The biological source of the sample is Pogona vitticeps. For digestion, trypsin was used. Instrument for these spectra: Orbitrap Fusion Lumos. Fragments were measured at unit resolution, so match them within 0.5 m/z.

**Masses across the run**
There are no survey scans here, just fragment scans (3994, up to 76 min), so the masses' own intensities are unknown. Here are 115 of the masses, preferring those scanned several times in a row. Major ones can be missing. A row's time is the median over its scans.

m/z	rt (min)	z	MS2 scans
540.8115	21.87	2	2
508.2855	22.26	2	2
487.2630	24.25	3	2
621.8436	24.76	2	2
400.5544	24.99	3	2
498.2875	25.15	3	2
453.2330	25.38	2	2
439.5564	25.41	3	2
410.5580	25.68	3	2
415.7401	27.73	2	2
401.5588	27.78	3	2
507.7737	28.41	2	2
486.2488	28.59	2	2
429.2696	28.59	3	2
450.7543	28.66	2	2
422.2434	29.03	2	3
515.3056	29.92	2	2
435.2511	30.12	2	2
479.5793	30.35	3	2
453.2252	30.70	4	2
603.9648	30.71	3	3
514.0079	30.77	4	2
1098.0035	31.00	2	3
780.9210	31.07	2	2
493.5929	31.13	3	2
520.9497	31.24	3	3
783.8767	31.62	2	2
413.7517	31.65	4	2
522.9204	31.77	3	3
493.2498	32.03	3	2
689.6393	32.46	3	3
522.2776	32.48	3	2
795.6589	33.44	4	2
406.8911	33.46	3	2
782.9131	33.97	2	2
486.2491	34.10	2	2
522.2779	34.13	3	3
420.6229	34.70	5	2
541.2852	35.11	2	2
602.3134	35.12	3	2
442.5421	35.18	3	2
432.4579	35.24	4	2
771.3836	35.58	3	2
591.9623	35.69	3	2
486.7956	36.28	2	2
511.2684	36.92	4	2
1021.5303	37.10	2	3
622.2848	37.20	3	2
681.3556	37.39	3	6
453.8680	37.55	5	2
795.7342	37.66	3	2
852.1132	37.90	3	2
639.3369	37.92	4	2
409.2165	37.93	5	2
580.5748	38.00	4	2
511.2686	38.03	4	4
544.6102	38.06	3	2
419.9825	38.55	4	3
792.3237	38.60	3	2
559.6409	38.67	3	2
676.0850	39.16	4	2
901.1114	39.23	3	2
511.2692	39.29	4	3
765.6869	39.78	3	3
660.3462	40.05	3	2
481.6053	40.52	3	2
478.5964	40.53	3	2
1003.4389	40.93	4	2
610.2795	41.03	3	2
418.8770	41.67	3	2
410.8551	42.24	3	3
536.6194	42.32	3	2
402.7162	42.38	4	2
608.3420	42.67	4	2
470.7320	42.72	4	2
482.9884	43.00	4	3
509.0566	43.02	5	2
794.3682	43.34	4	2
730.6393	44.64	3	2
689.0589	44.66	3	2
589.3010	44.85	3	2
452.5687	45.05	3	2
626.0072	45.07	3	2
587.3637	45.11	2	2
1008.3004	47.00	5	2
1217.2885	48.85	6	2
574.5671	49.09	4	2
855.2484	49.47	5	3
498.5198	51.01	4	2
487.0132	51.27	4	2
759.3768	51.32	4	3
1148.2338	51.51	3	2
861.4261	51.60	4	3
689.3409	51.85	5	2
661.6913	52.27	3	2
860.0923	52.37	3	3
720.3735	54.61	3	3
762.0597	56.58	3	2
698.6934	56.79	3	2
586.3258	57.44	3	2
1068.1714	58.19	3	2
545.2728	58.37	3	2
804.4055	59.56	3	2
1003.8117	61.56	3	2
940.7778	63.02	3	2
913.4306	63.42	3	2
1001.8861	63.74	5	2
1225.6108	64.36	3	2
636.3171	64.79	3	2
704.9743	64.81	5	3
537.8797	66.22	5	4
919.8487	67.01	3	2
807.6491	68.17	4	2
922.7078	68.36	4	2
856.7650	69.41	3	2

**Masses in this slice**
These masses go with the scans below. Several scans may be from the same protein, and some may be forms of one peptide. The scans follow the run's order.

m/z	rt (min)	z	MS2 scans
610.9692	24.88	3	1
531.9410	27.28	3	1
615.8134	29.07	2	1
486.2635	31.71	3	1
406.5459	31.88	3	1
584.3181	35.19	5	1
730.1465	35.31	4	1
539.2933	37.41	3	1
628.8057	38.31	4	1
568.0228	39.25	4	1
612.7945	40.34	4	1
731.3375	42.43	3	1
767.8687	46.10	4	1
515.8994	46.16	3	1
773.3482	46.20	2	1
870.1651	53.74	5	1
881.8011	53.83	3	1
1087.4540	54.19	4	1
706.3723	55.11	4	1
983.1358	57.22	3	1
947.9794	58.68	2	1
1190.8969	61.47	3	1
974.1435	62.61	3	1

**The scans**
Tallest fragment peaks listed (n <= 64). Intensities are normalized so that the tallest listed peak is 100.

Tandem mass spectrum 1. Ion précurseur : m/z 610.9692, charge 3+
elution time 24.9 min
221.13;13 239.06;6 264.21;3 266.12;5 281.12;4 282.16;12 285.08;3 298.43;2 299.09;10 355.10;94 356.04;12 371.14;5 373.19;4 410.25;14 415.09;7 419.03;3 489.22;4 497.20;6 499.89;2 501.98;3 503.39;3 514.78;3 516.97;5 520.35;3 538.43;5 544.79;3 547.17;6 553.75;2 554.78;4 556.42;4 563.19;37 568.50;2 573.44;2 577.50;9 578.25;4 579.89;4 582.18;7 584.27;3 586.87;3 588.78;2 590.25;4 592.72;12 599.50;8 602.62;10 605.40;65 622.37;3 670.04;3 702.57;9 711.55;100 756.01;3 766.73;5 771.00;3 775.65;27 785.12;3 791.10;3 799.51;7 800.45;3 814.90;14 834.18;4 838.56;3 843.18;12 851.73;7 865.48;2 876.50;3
Peptide: SGHKPDSEKSREATSSK 0.99
Peak assignments:
865.48 y8
711.55 y13 2+
775.65 y14 2+
563.19 y15 3+
282.16 b3
410.25 b4
355.10 b7 2+
843.18 b16 2+
702.57 y13-H2O 2+

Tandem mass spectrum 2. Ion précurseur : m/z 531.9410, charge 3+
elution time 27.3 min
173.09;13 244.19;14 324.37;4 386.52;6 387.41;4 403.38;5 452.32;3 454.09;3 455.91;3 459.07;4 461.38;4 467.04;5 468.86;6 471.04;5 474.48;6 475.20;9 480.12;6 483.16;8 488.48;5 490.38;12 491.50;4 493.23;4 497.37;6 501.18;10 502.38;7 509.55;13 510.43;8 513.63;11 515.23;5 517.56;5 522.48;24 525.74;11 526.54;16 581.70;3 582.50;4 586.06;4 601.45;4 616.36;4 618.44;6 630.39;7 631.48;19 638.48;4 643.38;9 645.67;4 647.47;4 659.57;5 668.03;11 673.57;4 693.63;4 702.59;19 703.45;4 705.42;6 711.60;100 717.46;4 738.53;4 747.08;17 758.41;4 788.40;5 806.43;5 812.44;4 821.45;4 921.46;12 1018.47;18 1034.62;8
Peptide: TASGDKLDTSQSGKAK 0.99
Peak assignments:
403.38 y4
490.38 y5
618.44 y6
705.42 y7
806.43 y8
921.46 y9
461.38 y9 2+
1034.62 y10
668.03 y13 2+
711.60 y14 2+
747.08 y15 2+
173.09 b2
673.57 b7
788.40 b8
702.59 y14-H2O 2+
491.50 y5 13C

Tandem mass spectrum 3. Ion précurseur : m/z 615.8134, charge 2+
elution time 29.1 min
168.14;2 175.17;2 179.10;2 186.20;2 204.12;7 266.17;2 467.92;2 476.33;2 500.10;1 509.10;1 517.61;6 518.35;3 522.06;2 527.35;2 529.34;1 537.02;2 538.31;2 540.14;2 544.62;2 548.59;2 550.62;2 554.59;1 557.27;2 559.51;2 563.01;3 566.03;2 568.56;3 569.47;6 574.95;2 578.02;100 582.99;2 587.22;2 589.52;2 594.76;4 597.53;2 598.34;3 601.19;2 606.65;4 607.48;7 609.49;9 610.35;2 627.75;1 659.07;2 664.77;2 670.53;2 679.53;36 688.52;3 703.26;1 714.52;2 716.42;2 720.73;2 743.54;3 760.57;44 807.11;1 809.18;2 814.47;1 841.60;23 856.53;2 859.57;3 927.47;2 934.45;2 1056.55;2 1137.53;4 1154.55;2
Peptide: ASQALNERGER 0.95
Peak assignments:
175.17 y1
517.61 y4
760.57 y6
714.52 b7
1056.55 b10
743.54 y6-NH3
568.56 b6-NH3

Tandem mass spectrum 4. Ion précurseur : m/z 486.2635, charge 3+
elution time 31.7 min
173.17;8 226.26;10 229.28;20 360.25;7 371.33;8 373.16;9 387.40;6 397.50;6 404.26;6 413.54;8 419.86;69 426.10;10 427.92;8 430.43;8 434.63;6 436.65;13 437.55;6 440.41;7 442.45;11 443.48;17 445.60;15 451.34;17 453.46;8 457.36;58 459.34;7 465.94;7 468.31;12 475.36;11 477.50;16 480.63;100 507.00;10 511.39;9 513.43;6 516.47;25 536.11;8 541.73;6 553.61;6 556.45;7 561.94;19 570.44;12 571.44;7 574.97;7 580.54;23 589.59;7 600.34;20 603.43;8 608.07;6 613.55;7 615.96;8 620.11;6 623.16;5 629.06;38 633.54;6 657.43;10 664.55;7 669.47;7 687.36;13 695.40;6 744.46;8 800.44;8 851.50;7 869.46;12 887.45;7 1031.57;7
Peptide: EAPKASESSLPKGR 0.99
Peak assignments:
360.25 y3
457.36 y4
229.28 y4 2+
570.44 y5
657.43 y6
744.46 y7
373.16 y7 2+
1031.57 y10
516.47 y10 2+
580.54 y11 2+
629.06 y12 2+
419.86 y12 3+
664.55 y13 2+
443.48 y13 3+
426.10 b4
800.44 b8
887.45 b9
613.55 b12 2+
695.40 b7-H2O
869.46 b9-H2O
173.17 a2

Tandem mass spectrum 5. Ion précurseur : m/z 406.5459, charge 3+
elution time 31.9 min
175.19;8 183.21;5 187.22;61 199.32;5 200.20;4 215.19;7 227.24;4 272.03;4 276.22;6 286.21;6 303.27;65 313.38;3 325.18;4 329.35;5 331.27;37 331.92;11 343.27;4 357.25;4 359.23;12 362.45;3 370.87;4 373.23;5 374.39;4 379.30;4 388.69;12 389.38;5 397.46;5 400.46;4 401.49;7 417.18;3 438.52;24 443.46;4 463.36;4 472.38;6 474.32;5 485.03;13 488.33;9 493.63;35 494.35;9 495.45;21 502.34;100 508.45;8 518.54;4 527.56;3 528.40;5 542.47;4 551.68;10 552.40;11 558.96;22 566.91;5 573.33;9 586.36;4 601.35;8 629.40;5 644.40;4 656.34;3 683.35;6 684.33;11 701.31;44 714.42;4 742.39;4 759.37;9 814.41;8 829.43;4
Peptide: TLQVDSRDQR 0.99
Peak assignments:
175.19 y1
303.27 y2
331.27 y5 2+
388.69 y6 2+
438.52 y7 2+
502.34 y8 2+
558.96 y9 2+
215.19 b2
343.27 b3
644.40 b6
759.37 y6-NH3
187.22 a2

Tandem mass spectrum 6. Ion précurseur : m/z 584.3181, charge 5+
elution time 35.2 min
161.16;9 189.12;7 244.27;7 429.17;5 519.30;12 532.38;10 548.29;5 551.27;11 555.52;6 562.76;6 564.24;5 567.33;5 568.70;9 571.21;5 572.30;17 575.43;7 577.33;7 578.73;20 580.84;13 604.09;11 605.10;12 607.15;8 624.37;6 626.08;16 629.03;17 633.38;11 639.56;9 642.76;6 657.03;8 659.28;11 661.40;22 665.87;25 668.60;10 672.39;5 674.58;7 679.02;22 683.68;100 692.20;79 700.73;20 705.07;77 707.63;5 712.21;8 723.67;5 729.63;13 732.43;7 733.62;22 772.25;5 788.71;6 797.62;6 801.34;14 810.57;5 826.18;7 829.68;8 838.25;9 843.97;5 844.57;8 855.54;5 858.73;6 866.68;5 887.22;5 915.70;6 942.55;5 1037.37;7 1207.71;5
Peptide: TSAEQSKLPTGPQEKKPPASSEGKPLPK 0.99
Peak assignments:
244.27 y2
639.56 y6
855.54 y8
1207.71 y12
668.60 y13 2+
626.08 y18 3+
1037.37 y20 2+
692.20 y20 3+
729.63 y21 3+
801.34 y23 3+
189.12 b2
551.27 b11 2+
161.16 a2
580.84 precursor-H2O 5+

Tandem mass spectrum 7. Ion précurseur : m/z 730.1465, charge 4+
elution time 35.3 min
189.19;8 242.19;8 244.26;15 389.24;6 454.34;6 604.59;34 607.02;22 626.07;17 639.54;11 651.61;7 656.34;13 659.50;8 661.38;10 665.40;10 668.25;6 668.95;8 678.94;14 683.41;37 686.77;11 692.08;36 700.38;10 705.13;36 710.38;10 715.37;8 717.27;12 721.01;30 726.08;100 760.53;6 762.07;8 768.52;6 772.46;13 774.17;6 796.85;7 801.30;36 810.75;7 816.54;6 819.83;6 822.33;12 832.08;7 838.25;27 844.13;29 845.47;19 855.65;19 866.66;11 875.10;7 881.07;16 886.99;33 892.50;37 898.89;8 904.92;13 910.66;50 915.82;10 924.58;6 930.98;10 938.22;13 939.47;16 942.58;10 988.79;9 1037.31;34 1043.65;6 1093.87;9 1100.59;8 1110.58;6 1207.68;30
The same neutral mass as scan 6, at another charge and at about the same time. Shared peaks include scan 6's y2, y6, y8, y12, y18 3+, y20 2+, y20 3+ and y23 3+.
Peptide: TSAEQSKLPTGPQEKKPPASSEGKPLPK 0.99
Peak assignments:
244.26 y2
454.34 y4
639.54 y6
768.52 y7
855.65 y8
1110.58 y11
1207.68 y12
796.85 y15 2+
607.02 y17 3+
938.22 y18 2+
626.07 y18 3+
1037.31 y20 2+
692.08 y20 3+
1093.87 y21 2+
772.46 y22 3+
801.30 y23 3+
844.13 y24 3+
886.99 y25 3+
910.66 y26 3+
189.19 b2
389.24 b4
845.47 b8
1043.65 b10
1100.59 b11
760.53 b22 3+
822.33 b24 3+
892.50 b26 3+
242.19 b3-H2O
715.37 b7-NH3
604.59 y12 2+ or b6
904.92 b17 2+ or y26-H2O 3+
942.58 y9 or b9
988.79 y19 2+ or b19 2+
726.08 precursor-H2O 4+

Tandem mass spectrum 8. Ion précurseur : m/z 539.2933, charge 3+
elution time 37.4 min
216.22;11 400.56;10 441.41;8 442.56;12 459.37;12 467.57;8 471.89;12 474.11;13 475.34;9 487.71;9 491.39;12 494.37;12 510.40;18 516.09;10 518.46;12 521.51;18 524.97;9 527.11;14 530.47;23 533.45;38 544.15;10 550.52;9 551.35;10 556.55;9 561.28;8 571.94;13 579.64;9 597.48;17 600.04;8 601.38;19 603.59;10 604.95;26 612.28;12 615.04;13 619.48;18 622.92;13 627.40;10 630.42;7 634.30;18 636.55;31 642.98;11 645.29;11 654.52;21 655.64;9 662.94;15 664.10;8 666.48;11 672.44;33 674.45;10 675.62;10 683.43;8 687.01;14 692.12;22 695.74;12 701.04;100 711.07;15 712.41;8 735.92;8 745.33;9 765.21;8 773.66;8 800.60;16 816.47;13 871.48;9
Peptide: SKEEAEAAKAAALQAK 0.99
Peak assignments:
459.37 y4
530.47 y5
601.38 y6
672.44 y7
800.60 y8
471.89 y10 2+
571.94 y12 2+
636.55 y13 2+
701.04 y14 2+
765.21 y15 2+
216.22 b2
674.45 b6
745.33 b7
816.47 b8
579.64 b12 2+
441.41 y4-H2O
533.45 precursor-H2O 3+

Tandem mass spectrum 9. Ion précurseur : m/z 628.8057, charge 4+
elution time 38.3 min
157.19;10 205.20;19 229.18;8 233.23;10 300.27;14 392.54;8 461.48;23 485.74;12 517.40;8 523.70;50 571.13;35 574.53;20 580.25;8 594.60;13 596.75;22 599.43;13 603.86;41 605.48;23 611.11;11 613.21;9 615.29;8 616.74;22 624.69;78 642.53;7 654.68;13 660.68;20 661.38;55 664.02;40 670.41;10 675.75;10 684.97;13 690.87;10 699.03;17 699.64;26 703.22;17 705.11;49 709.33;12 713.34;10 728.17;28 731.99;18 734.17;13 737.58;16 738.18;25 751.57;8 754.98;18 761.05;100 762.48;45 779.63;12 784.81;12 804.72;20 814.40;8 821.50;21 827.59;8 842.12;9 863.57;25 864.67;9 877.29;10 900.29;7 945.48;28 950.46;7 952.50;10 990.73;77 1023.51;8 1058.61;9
Peptide: TMATKPEADIKDSTAMSESQKSR 0.99
Peak assignments:
605.48 y5
821.50 y7
952.50 y8
1023.51 y9
664.02 y12 2+
728.17 y13 2+
485.74 y13 3+
784.81 y14 2+
523.70 y14 3+
842.12 y15 2+
990.73 y18 2+
761.05 y21 3+
804.72 y22 3+
233.23 b2
945.48 b9
1058.61 b10
157.19 y1-H2O
642.53 b12-H2O 2+
205.20 a2
624.69 precursor-H2O 4+

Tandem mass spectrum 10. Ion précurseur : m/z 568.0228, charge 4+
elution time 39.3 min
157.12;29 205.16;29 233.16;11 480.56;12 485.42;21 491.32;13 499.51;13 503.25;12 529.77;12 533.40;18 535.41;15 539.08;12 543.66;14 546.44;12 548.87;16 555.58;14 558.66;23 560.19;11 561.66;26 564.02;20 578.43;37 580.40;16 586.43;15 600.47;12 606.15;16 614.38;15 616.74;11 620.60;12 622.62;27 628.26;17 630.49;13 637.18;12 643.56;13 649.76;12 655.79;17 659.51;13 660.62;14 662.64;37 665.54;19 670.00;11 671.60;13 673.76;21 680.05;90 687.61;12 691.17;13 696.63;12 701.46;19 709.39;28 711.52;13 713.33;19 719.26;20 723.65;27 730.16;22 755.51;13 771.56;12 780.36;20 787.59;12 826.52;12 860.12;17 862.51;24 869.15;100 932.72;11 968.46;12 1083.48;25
Relative to scan 9, this peptide measures about 243.13 Da lighter. The peaks in common include scan 9's b2. Moved by the same mass, divided by the ion's charge: that scan's y7 to 578.43 (y5 here), y8 to 709.39 (y6 here), y9 to 780.36 (y7 here), y18 2+ to 869.15 (y16 2+ here), y21 3+ to 680.05 (y19 3+ here).
Peptide: TMATKPEADIKDSTAMSESQK 0.99
Peak assignments:
491.32 y4
578.43 y5
709.39 y6
780.36 y7
968.46 y9
1083.48 y10
662.64 y12 2+
869.15 y16 2+
680.05 y19 3+
233.16 b2
533.40 b5
630.49 b6
529.77 b10 2+
205.16 a2

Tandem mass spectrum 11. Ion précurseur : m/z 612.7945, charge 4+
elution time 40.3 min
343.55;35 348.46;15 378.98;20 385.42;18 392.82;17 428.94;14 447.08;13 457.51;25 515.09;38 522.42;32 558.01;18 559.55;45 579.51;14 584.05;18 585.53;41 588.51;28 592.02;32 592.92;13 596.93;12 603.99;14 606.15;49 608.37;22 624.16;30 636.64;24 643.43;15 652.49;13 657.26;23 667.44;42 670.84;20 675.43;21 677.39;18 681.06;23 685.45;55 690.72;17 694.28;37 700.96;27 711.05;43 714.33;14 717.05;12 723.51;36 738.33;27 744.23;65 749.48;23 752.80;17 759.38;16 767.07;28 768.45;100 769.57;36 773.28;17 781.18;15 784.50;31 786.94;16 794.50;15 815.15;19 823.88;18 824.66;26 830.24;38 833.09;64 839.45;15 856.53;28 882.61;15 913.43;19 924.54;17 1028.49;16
Peptide: LRHDYVEDSSEGGFSPSPGRQK 0.99
Peak assignments:
585.53 y5
769.57 y7
385.42 y7 2+
856.53 y8
428.94 y8 2+
559.55 y11 2+
624.16 y12 2+
711.05 y14 2+
768.45 y15 2+
833.09 y16 2+
882.61 y17 2+
522.42 b4
685.45 b5
343.55 b5 2+
784.50 b6
392.82 b6 2+
457.51 b7 2+
1028.49 b8
515.09 b8 2+
723.51 b13 2+
667.44 y13 2+ or b5-H2O

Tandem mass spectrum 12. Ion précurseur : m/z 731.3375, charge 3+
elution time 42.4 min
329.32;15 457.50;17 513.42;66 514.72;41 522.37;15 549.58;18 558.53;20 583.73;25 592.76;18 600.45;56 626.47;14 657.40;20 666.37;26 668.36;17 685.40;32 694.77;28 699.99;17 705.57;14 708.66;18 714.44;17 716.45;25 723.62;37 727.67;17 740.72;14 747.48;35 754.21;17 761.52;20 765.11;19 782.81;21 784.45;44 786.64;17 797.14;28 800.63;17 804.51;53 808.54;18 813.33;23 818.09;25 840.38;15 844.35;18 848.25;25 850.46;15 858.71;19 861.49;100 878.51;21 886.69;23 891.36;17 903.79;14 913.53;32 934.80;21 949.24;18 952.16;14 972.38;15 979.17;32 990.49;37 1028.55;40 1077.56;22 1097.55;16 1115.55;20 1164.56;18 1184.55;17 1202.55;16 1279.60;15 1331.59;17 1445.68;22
Relative to scan 11, this peptide measures about 256.16 Da lighter. The peaks in common include that scan's b4, b5, b6, b7 2+, b8, b8 2+ and b13 2+. Moved by the same mass: that scan's y5 to 329.32 (y3 here), y7 to 513.42 (y5 here), y8 to 600.45 (y6 here).
Peptide: LRHDYVEDSSEGGFSPSPGR 0.99
Peak assignments:
329.32 y3
513.42 y5
600.45 y6
747.48 y7
804.51 y8
861.49 y9
990.49 y10
1077.56 y11
1164.56 y12
1279.60 y13
522.37 b4
685.40 b5
784.45 b6
913.53 b7
457.50 b7 2+
1028.55 b8
514.72 b8 2+
1115.55 b9
558.53 b9 2+
1202.55 b10
1331.59 b11
666.37 b11 2+
694.77 b12 2+
1445.68 b13
723.62 b13 2+
797.14 b14 2+
840.38 b15 2+
668.36 b5-NH3
1097.55 b9-H2O
1184.55 b10-H2O
714.44 b13-H2O 2+
657.40 a5 or b11-H2O 2+

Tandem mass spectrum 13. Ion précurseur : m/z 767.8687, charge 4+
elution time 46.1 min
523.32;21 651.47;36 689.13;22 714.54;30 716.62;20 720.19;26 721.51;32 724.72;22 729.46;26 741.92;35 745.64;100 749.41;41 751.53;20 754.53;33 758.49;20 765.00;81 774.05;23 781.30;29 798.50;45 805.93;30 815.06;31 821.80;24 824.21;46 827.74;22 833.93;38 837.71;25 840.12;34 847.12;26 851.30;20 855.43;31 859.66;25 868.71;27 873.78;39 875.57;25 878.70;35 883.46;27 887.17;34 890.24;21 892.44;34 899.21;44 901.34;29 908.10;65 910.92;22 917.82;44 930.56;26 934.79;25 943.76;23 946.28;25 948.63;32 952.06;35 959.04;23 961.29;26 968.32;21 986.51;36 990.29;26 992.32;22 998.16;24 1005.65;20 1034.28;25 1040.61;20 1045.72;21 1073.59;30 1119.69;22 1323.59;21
Peptide: KAEMFQKQQPSQQSVSYSSTFQQGYR 0.99
Peak assignments:
523.32 y4
651.47 y5
798.50 y6
986.51 y8
1073.59 y9
1323.59 y11
883.46 y15 2+
821.80 y21 3+
1119.69 b9
716.62 b12 2+
824.21 b14 2+
873.78 b15 2+
892.44 b23 3+

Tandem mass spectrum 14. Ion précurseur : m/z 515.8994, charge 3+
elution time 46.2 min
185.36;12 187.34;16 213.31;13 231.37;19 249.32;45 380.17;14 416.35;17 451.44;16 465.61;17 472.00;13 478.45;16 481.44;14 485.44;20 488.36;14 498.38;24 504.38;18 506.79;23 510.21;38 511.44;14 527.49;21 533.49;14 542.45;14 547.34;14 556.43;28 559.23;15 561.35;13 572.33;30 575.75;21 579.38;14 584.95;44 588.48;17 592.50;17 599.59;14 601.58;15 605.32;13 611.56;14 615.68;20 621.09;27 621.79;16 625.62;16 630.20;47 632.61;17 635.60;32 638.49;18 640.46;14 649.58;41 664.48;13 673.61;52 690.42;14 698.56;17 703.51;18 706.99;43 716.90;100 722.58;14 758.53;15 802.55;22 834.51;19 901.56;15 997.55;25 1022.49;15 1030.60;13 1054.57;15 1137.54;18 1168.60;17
Peptide: FKKLADMYGGGEDD 0.95
Peak assignments:
249.32 y2
635.60 y12 2+
588.48 b5
703.51 b6
834.51 b7
997.55 b8
1054.57 b9
556.43 b10 2+
1168.60 b11
584.95 b11 2+
649.58 b12 2+
706.99 b13 2+
510.21 precursor-H2O 3+

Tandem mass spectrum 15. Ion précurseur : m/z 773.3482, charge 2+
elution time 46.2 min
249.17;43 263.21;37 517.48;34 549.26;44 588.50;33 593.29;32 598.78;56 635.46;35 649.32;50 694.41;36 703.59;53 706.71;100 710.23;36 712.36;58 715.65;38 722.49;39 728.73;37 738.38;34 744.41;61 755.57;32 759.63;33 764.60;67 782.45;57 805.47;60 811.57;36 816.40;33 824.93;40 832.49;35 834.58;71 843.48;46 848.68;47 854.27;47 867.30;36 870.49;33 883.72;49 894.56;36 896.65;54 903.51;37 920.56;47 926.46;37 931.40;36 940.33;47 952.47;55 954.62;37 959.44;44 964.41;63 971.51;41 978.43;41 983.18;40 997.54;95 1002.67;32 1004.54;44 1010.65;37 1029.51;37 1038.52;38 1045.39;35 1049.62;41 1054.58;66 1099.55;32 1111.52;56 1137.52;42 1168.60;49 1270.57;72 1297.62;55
Same neutral mass as scan 14, at another charge and at about the same time. The peaks in common include that scan's b5, b6, b7, b8, b9, b11 and y2.
Peptide: FKKLADMYGGGEDD 0.99
Peak assignments:
249.17 y2
549.26 y6
712.36 y7
843.48 y8
1029.51 y10
1270.57 y12
517.48 b4
588.50 b5
703.59 b6
834.58 b7
997.54 b8
1054.58 b9
1111.52 b10
1168.60 b11
1297.62 b12
764.60 precursor-H2O 2+

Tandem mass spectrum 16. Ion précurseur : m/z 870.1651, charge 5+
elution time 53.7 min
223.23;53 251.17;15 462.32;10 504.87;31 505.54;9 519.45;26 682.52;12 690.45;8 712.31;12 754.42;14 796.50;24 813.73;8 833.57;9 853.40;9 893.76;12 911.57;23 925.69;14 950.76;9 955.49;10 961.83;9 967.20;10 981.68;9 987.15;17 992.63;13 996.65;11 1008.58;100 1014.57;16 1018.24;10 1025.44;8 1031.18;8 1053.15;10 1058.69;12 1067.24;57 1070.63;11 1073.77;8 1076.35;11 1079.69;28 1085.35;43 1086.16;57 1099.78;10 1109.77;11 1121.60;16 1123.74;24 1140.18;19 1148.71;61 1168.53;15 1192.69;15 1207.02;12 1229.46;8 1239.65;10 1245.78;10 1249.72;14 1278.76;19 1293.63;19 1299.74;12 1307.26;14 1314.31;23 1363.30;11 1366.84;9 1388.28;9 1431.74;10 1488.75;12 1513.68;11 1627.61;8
Peptide: SYNSYNDSYPDGHDSQYRPFMGHDGYGDLPDNYGSLSR 0.99
Peak assignments:
462.32 y4
519.45 y5
682.52 y6
796.50 y7
911.57 y8
1008.58 y9
504.87 y9 2+
1121.60 y10
1293.63 y12
1513.68 y14
1099.78 y20 2+
1366.84 y24 2+
1014.57 y27 3+
1053.15 y28 3+
1627.61 y29 2+
1085.35 y29 3+
1207.02 y32 3+
251.17 b2
1314.31 y23-H2O 2+
712.31 b6-NH3
223.23 a2
1076.35 b28 3+ or b9-H2O

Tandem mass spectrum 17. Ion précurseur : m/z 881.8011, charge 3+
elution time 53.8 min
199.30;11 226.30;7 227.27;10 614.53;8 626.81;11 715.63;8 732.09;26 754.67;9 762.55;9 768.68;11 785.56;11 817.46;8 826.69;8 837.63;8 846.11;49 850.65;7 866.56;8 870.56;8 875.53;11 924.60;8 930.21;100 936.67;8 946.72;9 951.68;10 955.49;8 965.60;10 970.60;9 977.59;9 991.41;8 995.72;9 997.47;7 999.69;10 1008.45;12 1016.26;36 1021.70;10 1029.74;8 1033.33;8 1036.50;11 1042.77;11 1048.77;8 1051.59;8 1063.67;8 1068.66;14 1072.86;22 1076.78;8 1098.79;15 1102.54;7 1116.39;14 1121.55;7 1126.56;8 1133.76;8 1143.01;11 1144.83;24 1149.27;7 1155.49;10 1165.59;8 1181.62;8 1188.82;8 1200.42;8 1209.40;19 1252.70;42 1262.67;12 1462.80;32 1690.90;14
Peptide: LLEGSLGDPAPMPLPSPKQTPTGSPR 0.99
Peak assignments:
1068.66 y10
1155.49 y11
1252.70 y12
626.81 y12 2+
1462.80 y14
732.09 y14 2+
1690.90 y16
846.11 y16 2+
930.21 y18 2+
1016.26 y20 2+
1072.86 y21 2+
1116.39 y22 2+
1144.83 y23 2+
1209.40 y24 2+
227.27 b2
785.56 b8
1181.62 b12
1143.01 b23 2+
1051.59 y10-NH3
1063.67 y21-H2O 2+
199.30 a2

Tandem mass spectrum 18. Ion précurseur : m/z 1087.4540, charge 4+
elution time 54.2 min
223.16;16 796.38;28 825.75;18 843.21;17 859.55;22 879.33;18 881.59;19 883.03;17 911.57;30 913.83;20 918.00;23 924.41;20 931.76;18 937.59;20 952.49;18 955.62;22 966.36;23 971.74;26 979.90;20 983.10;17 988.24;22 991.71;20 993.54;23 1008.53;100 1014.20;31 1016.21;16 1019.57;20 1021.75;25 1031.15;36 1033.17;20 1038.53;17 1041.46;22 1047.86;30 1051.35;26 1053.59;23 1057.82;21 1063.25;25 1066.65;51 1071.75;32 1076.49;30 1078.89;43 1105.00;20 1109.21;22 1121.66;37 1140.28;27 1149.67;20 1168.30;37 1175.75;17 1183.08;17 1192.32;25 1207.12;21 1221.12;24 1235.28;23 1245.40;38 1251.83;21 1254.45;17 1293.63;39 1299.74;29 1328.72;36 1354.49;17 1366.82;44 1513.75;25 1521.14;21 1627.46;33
The same neutral mass as scan 16, at another charge and at about the same time. Shared peaks include scan 16's y8, y9, y10, y12, y14, y24 2+, y29 2+ and y32 3+.
Peptide: SYNSYNDSYPDGHDSQYRPFMGHDGYGDLPDNYGSLSR 0.90
Peak assignments:
796.38 y7
911.57 y8
1008.53 y9
1121.66 y10
1293.63 y12
1513.75 y14
1051.35 y19 2+
1366.82 y24 2+
1521.14 y27 2+
1627.46 y29 2+
1207.12 y32 3+
1328.72 y35 3+
223.16 a2
1076.49 b9-H2O or b28 3+

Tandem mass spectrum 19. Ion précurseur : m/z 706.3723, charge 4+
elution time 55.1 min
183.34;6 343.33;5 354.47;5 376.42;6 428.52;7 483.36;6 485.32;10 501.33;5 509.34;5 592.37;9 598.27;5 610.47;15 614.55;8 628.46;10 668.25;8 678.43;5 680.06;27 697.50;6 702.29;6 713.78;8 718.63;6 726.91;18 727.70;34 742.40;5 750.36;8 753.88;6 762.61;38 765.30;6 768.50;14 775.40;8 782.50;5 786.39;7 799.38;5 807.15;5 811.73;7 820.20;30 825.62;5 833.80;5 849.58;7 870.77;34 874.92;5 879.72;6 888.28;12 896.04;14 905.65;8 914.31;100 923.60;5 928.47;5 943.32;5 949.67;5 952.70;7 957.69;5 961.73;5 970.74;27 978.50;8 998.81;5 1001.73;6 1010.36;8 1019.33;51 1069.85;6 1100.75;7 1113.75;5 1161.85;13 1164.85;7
Peptide: SAPSSAPSTPLSTDAPEFLVVPKDRPR 0.99
Peak assignments:
768.50 y6
726.91 y12 2+
762.61 y13 2+
820.20 y14 2+
870.77 y15 2+
914.31 y16 2+
970.74 y17 2+
1019.33 y18 2+
680.06 y18 3+
1069.85 y19 2+
1161.85 y21 2+
501.33 b6
598.27 b7
786.39 b9
750.36 y6-H2O
849.58 y7-H2O
978.50 b20 2+ or b11-H2O

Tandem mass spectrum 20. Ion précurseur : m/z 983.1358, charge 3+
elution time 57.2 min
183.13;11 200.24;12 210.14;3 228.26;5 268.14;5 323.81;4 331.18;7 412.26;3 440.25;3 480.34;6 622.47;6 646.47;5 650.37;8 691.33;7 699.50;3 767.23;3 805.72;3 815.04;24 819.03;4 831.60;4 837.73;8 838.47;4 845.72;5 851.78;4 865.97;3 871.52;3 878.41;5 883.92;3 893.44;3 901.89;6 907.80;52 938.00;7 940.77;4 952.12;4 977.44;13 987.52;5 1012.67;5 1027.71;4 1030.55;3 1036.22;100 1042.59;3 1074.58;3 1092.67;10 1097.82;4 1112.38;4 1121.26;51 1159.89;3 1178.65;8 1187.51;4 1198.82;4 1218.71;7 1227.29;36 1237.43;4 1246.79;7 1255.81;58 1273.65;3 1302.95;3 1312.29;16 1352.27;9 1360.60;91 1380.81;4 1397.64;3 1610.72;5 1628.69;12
Peptide: QVPLGPDGLPVMDGSSPMGSYTDSIDRR 0.99
Peak assignments:
331.18 y2
646.47 y5
323.81 y5 2+
1397.64 y12
699.50 y12 2+
1628.69 y15
815.04 y15 2+
938.00 y17 2+
987.52 y18 2+
1036.22 y19 2+
1092.67 y20 2+
1121.26 y21 2+
1178.65 y22 2+
1227.29 y23 2+
1255.81 y24 2+
837.73 y24 3+
1312.29 y25 2+
1360.60 y26 2+
907.80 y26 3+
228.26 b2
1610.72 y15-H2O
210.14 b2-H2O
200.24 a2
977.44 precursor-H2O 3+

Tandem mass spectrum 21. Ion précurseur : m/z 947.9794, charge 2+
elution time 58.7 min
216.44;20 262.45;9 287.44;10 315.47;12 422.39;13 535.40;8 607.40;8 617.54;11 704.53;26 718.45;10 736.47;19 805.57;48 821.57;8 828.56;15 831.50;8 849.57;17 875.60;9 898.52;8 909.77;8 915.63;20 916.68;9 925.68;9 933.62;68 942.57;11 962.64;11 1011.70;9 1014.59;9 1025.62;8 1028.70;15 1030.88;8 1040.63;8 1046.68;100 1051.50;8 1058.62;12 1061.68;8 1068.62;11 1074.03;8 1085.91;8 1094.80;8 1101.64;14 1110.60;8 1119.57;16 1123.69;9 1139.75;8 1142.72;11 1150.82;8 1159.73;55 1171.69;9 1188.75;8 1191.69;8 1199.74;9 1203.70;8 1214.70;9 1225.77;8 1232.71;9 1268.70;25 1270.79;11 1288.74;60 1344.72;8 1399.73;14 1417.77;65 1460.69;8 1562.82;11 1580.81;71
Peptide: SGAVYEEILQTSQNISR 0.99
Peak assignments:
262.45 y2
617.54 y5
704.53 y6
805.57 y7
933.62 y8
1046.68 y9
1159.73 y10
1288.74 y11
1417.77 y12
1580.81 y13
607.40 b6
736.47 b7
849.57 b8
962.64 b9
1191.69 b11
915.63 y8-H2O
1028.70 y9-H2O
1142.72 y10-NH3
1270.79 y11-H2O
1562.82 y13-H2O
718.45 b7-H2O
831.50 b8-H2O
821.57 a8
916.68 y8-H2O 13C

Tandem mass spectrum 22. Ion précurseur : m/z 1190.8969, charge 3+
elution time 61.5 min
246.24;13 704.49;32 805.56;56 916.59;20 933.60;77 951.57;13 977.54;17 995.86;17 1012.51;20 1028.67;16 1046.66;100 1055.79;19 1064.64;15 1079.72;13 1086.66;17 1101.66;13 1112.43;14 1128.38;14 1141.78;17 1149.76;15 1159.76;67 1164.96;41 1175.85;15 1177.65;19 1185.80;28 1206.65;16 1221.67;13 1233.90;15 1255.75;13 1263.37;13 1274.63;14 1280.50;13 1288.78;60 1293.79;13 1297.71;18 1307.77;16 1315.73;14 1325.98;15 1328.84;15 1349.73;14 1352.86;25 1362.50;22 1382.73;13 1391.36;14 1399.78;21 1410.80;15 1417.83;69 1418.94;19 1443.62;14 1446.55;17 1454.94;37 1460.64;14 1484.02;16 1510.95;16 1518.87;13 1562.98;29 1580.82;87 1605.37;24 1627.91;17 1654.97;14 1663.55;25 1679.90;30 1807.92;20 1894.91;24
Relative to scan 21, this peptide measures about 1675.72 Da heavier. Shared peaks include that scan's y6, y7, y8, y9, y10, y11, y12 and y13.
Peptide: NMDSSQADQQNELSKSGAVYEEILQTSQNISR 0.99
Peak assignments:
704.49 y6
805.56 y7
933.60 y8
1046.66 y9
1159.76 y10
1288.78 y11
1417.83 y12
1580.82 y13
1679.90 y14
1807.92 y16
1894.91 y17
1012.51 y18 2+
1055.79 y19 2+
1112.43 y20 2+
1233.90 y22 2+
1297.71 y23 2+
1454.94 y26 2+
1518.87 y27 2+
1663.55 y30 2+
246.24 b2
977.54 b9
995.86 b19 2+
1206.65 b22 2+
1263.37 b23 2+
916.59 y8-NH3
1028.67 y9-H2O
1399.78 y12-H2O
1352.86 y24-H2O 2+
1443.62 b13-H2O
1418.94 y12 13C

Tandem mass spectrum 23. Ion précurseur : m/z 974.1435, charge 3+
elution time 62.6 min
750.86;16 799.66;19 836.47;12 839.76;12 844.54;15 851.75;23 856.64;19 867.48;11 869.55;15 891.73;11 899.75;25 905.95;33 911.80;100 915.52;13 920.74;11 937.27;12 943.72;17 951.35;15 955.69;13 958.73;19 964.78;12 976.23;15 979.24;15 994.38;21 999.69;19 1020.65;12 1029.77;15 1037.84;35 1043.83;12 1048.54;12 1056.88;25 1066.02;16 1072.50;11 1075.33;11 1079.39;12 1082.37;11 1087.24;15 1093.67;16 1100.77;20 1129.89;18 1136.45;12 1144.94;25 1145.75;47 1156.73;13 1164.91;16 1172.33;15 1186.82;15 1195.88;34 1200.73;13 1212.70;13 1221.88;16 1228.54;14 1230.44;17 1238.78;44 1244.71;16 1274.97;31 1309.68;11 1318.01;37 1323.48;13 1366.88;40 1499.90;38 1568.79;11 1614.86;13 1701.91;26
Peptide: GMPSASTSQSATISDEEIERQLKALGVD 0.90
Peak assignments:
999.69 y9
1499.90 y13
1614.86 y14
1701.91 y15
851.75 y15 2+
958.73 y17 2+
994.38 y18 2+
1037.84 y19 2+
1195.88 y22 2+
1274.97 y24 2+
1318.01 y25 2+
1366.88 y26 2+
911.80 y26 3+

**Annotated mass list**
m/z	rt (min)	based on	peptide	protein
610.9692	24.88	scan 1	SGHKPDSEKSREATSSK	BSN
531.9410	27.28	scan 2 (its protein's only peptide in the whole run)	TASGDKLDTSQSGKAK	HSPA4L (rests on one peptide)
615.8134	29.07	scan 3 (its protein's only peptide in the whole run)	ASQALNERGER	STXBP6 (rests on one peptide)
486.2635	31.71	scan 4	EAPKASESSLPKGR	BSN
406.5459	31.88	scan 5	TLQVDSRDQR	BSN
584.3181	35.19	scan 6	TSAEQSKLPTGPQEKKPPASSEGKPLPK	BSN
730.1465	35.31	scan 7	TSAEQSKLPTGPQEKKPPASSEGKPLPK	BSN
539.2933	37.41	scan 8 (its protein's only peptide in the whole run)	SKEEAEAAKAAALQAK	UBXN4 (rests on one peptide)
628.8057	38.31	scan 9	TMATKPEADIKDSTAMSESQKSR	BSN
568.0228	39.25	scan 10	TMATKPEADIKDSTAMSESQK	BSN
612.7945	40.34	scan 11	LRHDYVEDSSEGGFSPSPGRQK	BSN
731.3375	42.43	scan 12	LRHDYVEDSSEGGFSPSPGR	BSN
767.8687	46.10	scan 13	KAEMFQKQQPSQQSVSYSSTFQQGYR	BSN
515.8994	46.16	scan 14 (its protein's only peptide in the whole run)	FKKLADMYGGGEDD	CDH4 (rests on one peptide)
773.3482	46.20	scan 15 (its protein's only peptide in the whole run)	FKKLADMYGGGEDD	CDH4 (rests on one peptide)
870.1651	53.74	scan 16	SYNSYNDSYPDGHDSQYRPFMGHDGYGDLPDNYGSLSR	ARVCF
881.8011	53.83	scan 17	LLEGSLGDPAPMPLPSPKQTPTGSPR	BSN
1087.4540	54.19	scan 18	SYNSYNDSYPDGHDSQYRPFMGHDGYGDLPDNYGSLSR	ARVCF
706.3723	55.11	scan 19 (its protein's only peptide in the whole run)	SAPSSAPSTPLSTDAPEFLVVPKDRPR	PITPNC1 (rests on one peptide)
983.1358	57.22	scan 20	QVPLGPDGLPVMDGSSPMGSYTDSIDRR	ARVCF
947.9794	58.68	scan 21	SGAVYEEILQTSQNISR	BSN
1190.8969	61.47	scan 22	NMDSSQADQQNELSKSGAVYEEILQTSQNISR	BSN
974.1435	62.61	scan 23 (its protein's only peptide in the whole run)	GMPSASTSQSATISDEEIERQLKALGVD	CHMP2B (rests on one peptide)

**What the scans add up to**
- Scans 1, 4, 5, 6, 7, 9, 10, 11, 12, 13, 17, 21 and 22: 12 peptides of Protein bassoon isoform X1 (BSN, A0ABM5FKL8). These scans cover residues 114-123, 490-515, 556-583, 587-623, 776-797, 840-856, 1151-1176 and 1198-1229 of its 4044 residues.
- Scans 16, 18 and 20: 2 peptides of Splicing regulator ARVCF isoform X1 (ARVCF, A0ABM5F324). These scans cover residues 140-167 and 187-224 of its 1029 residues.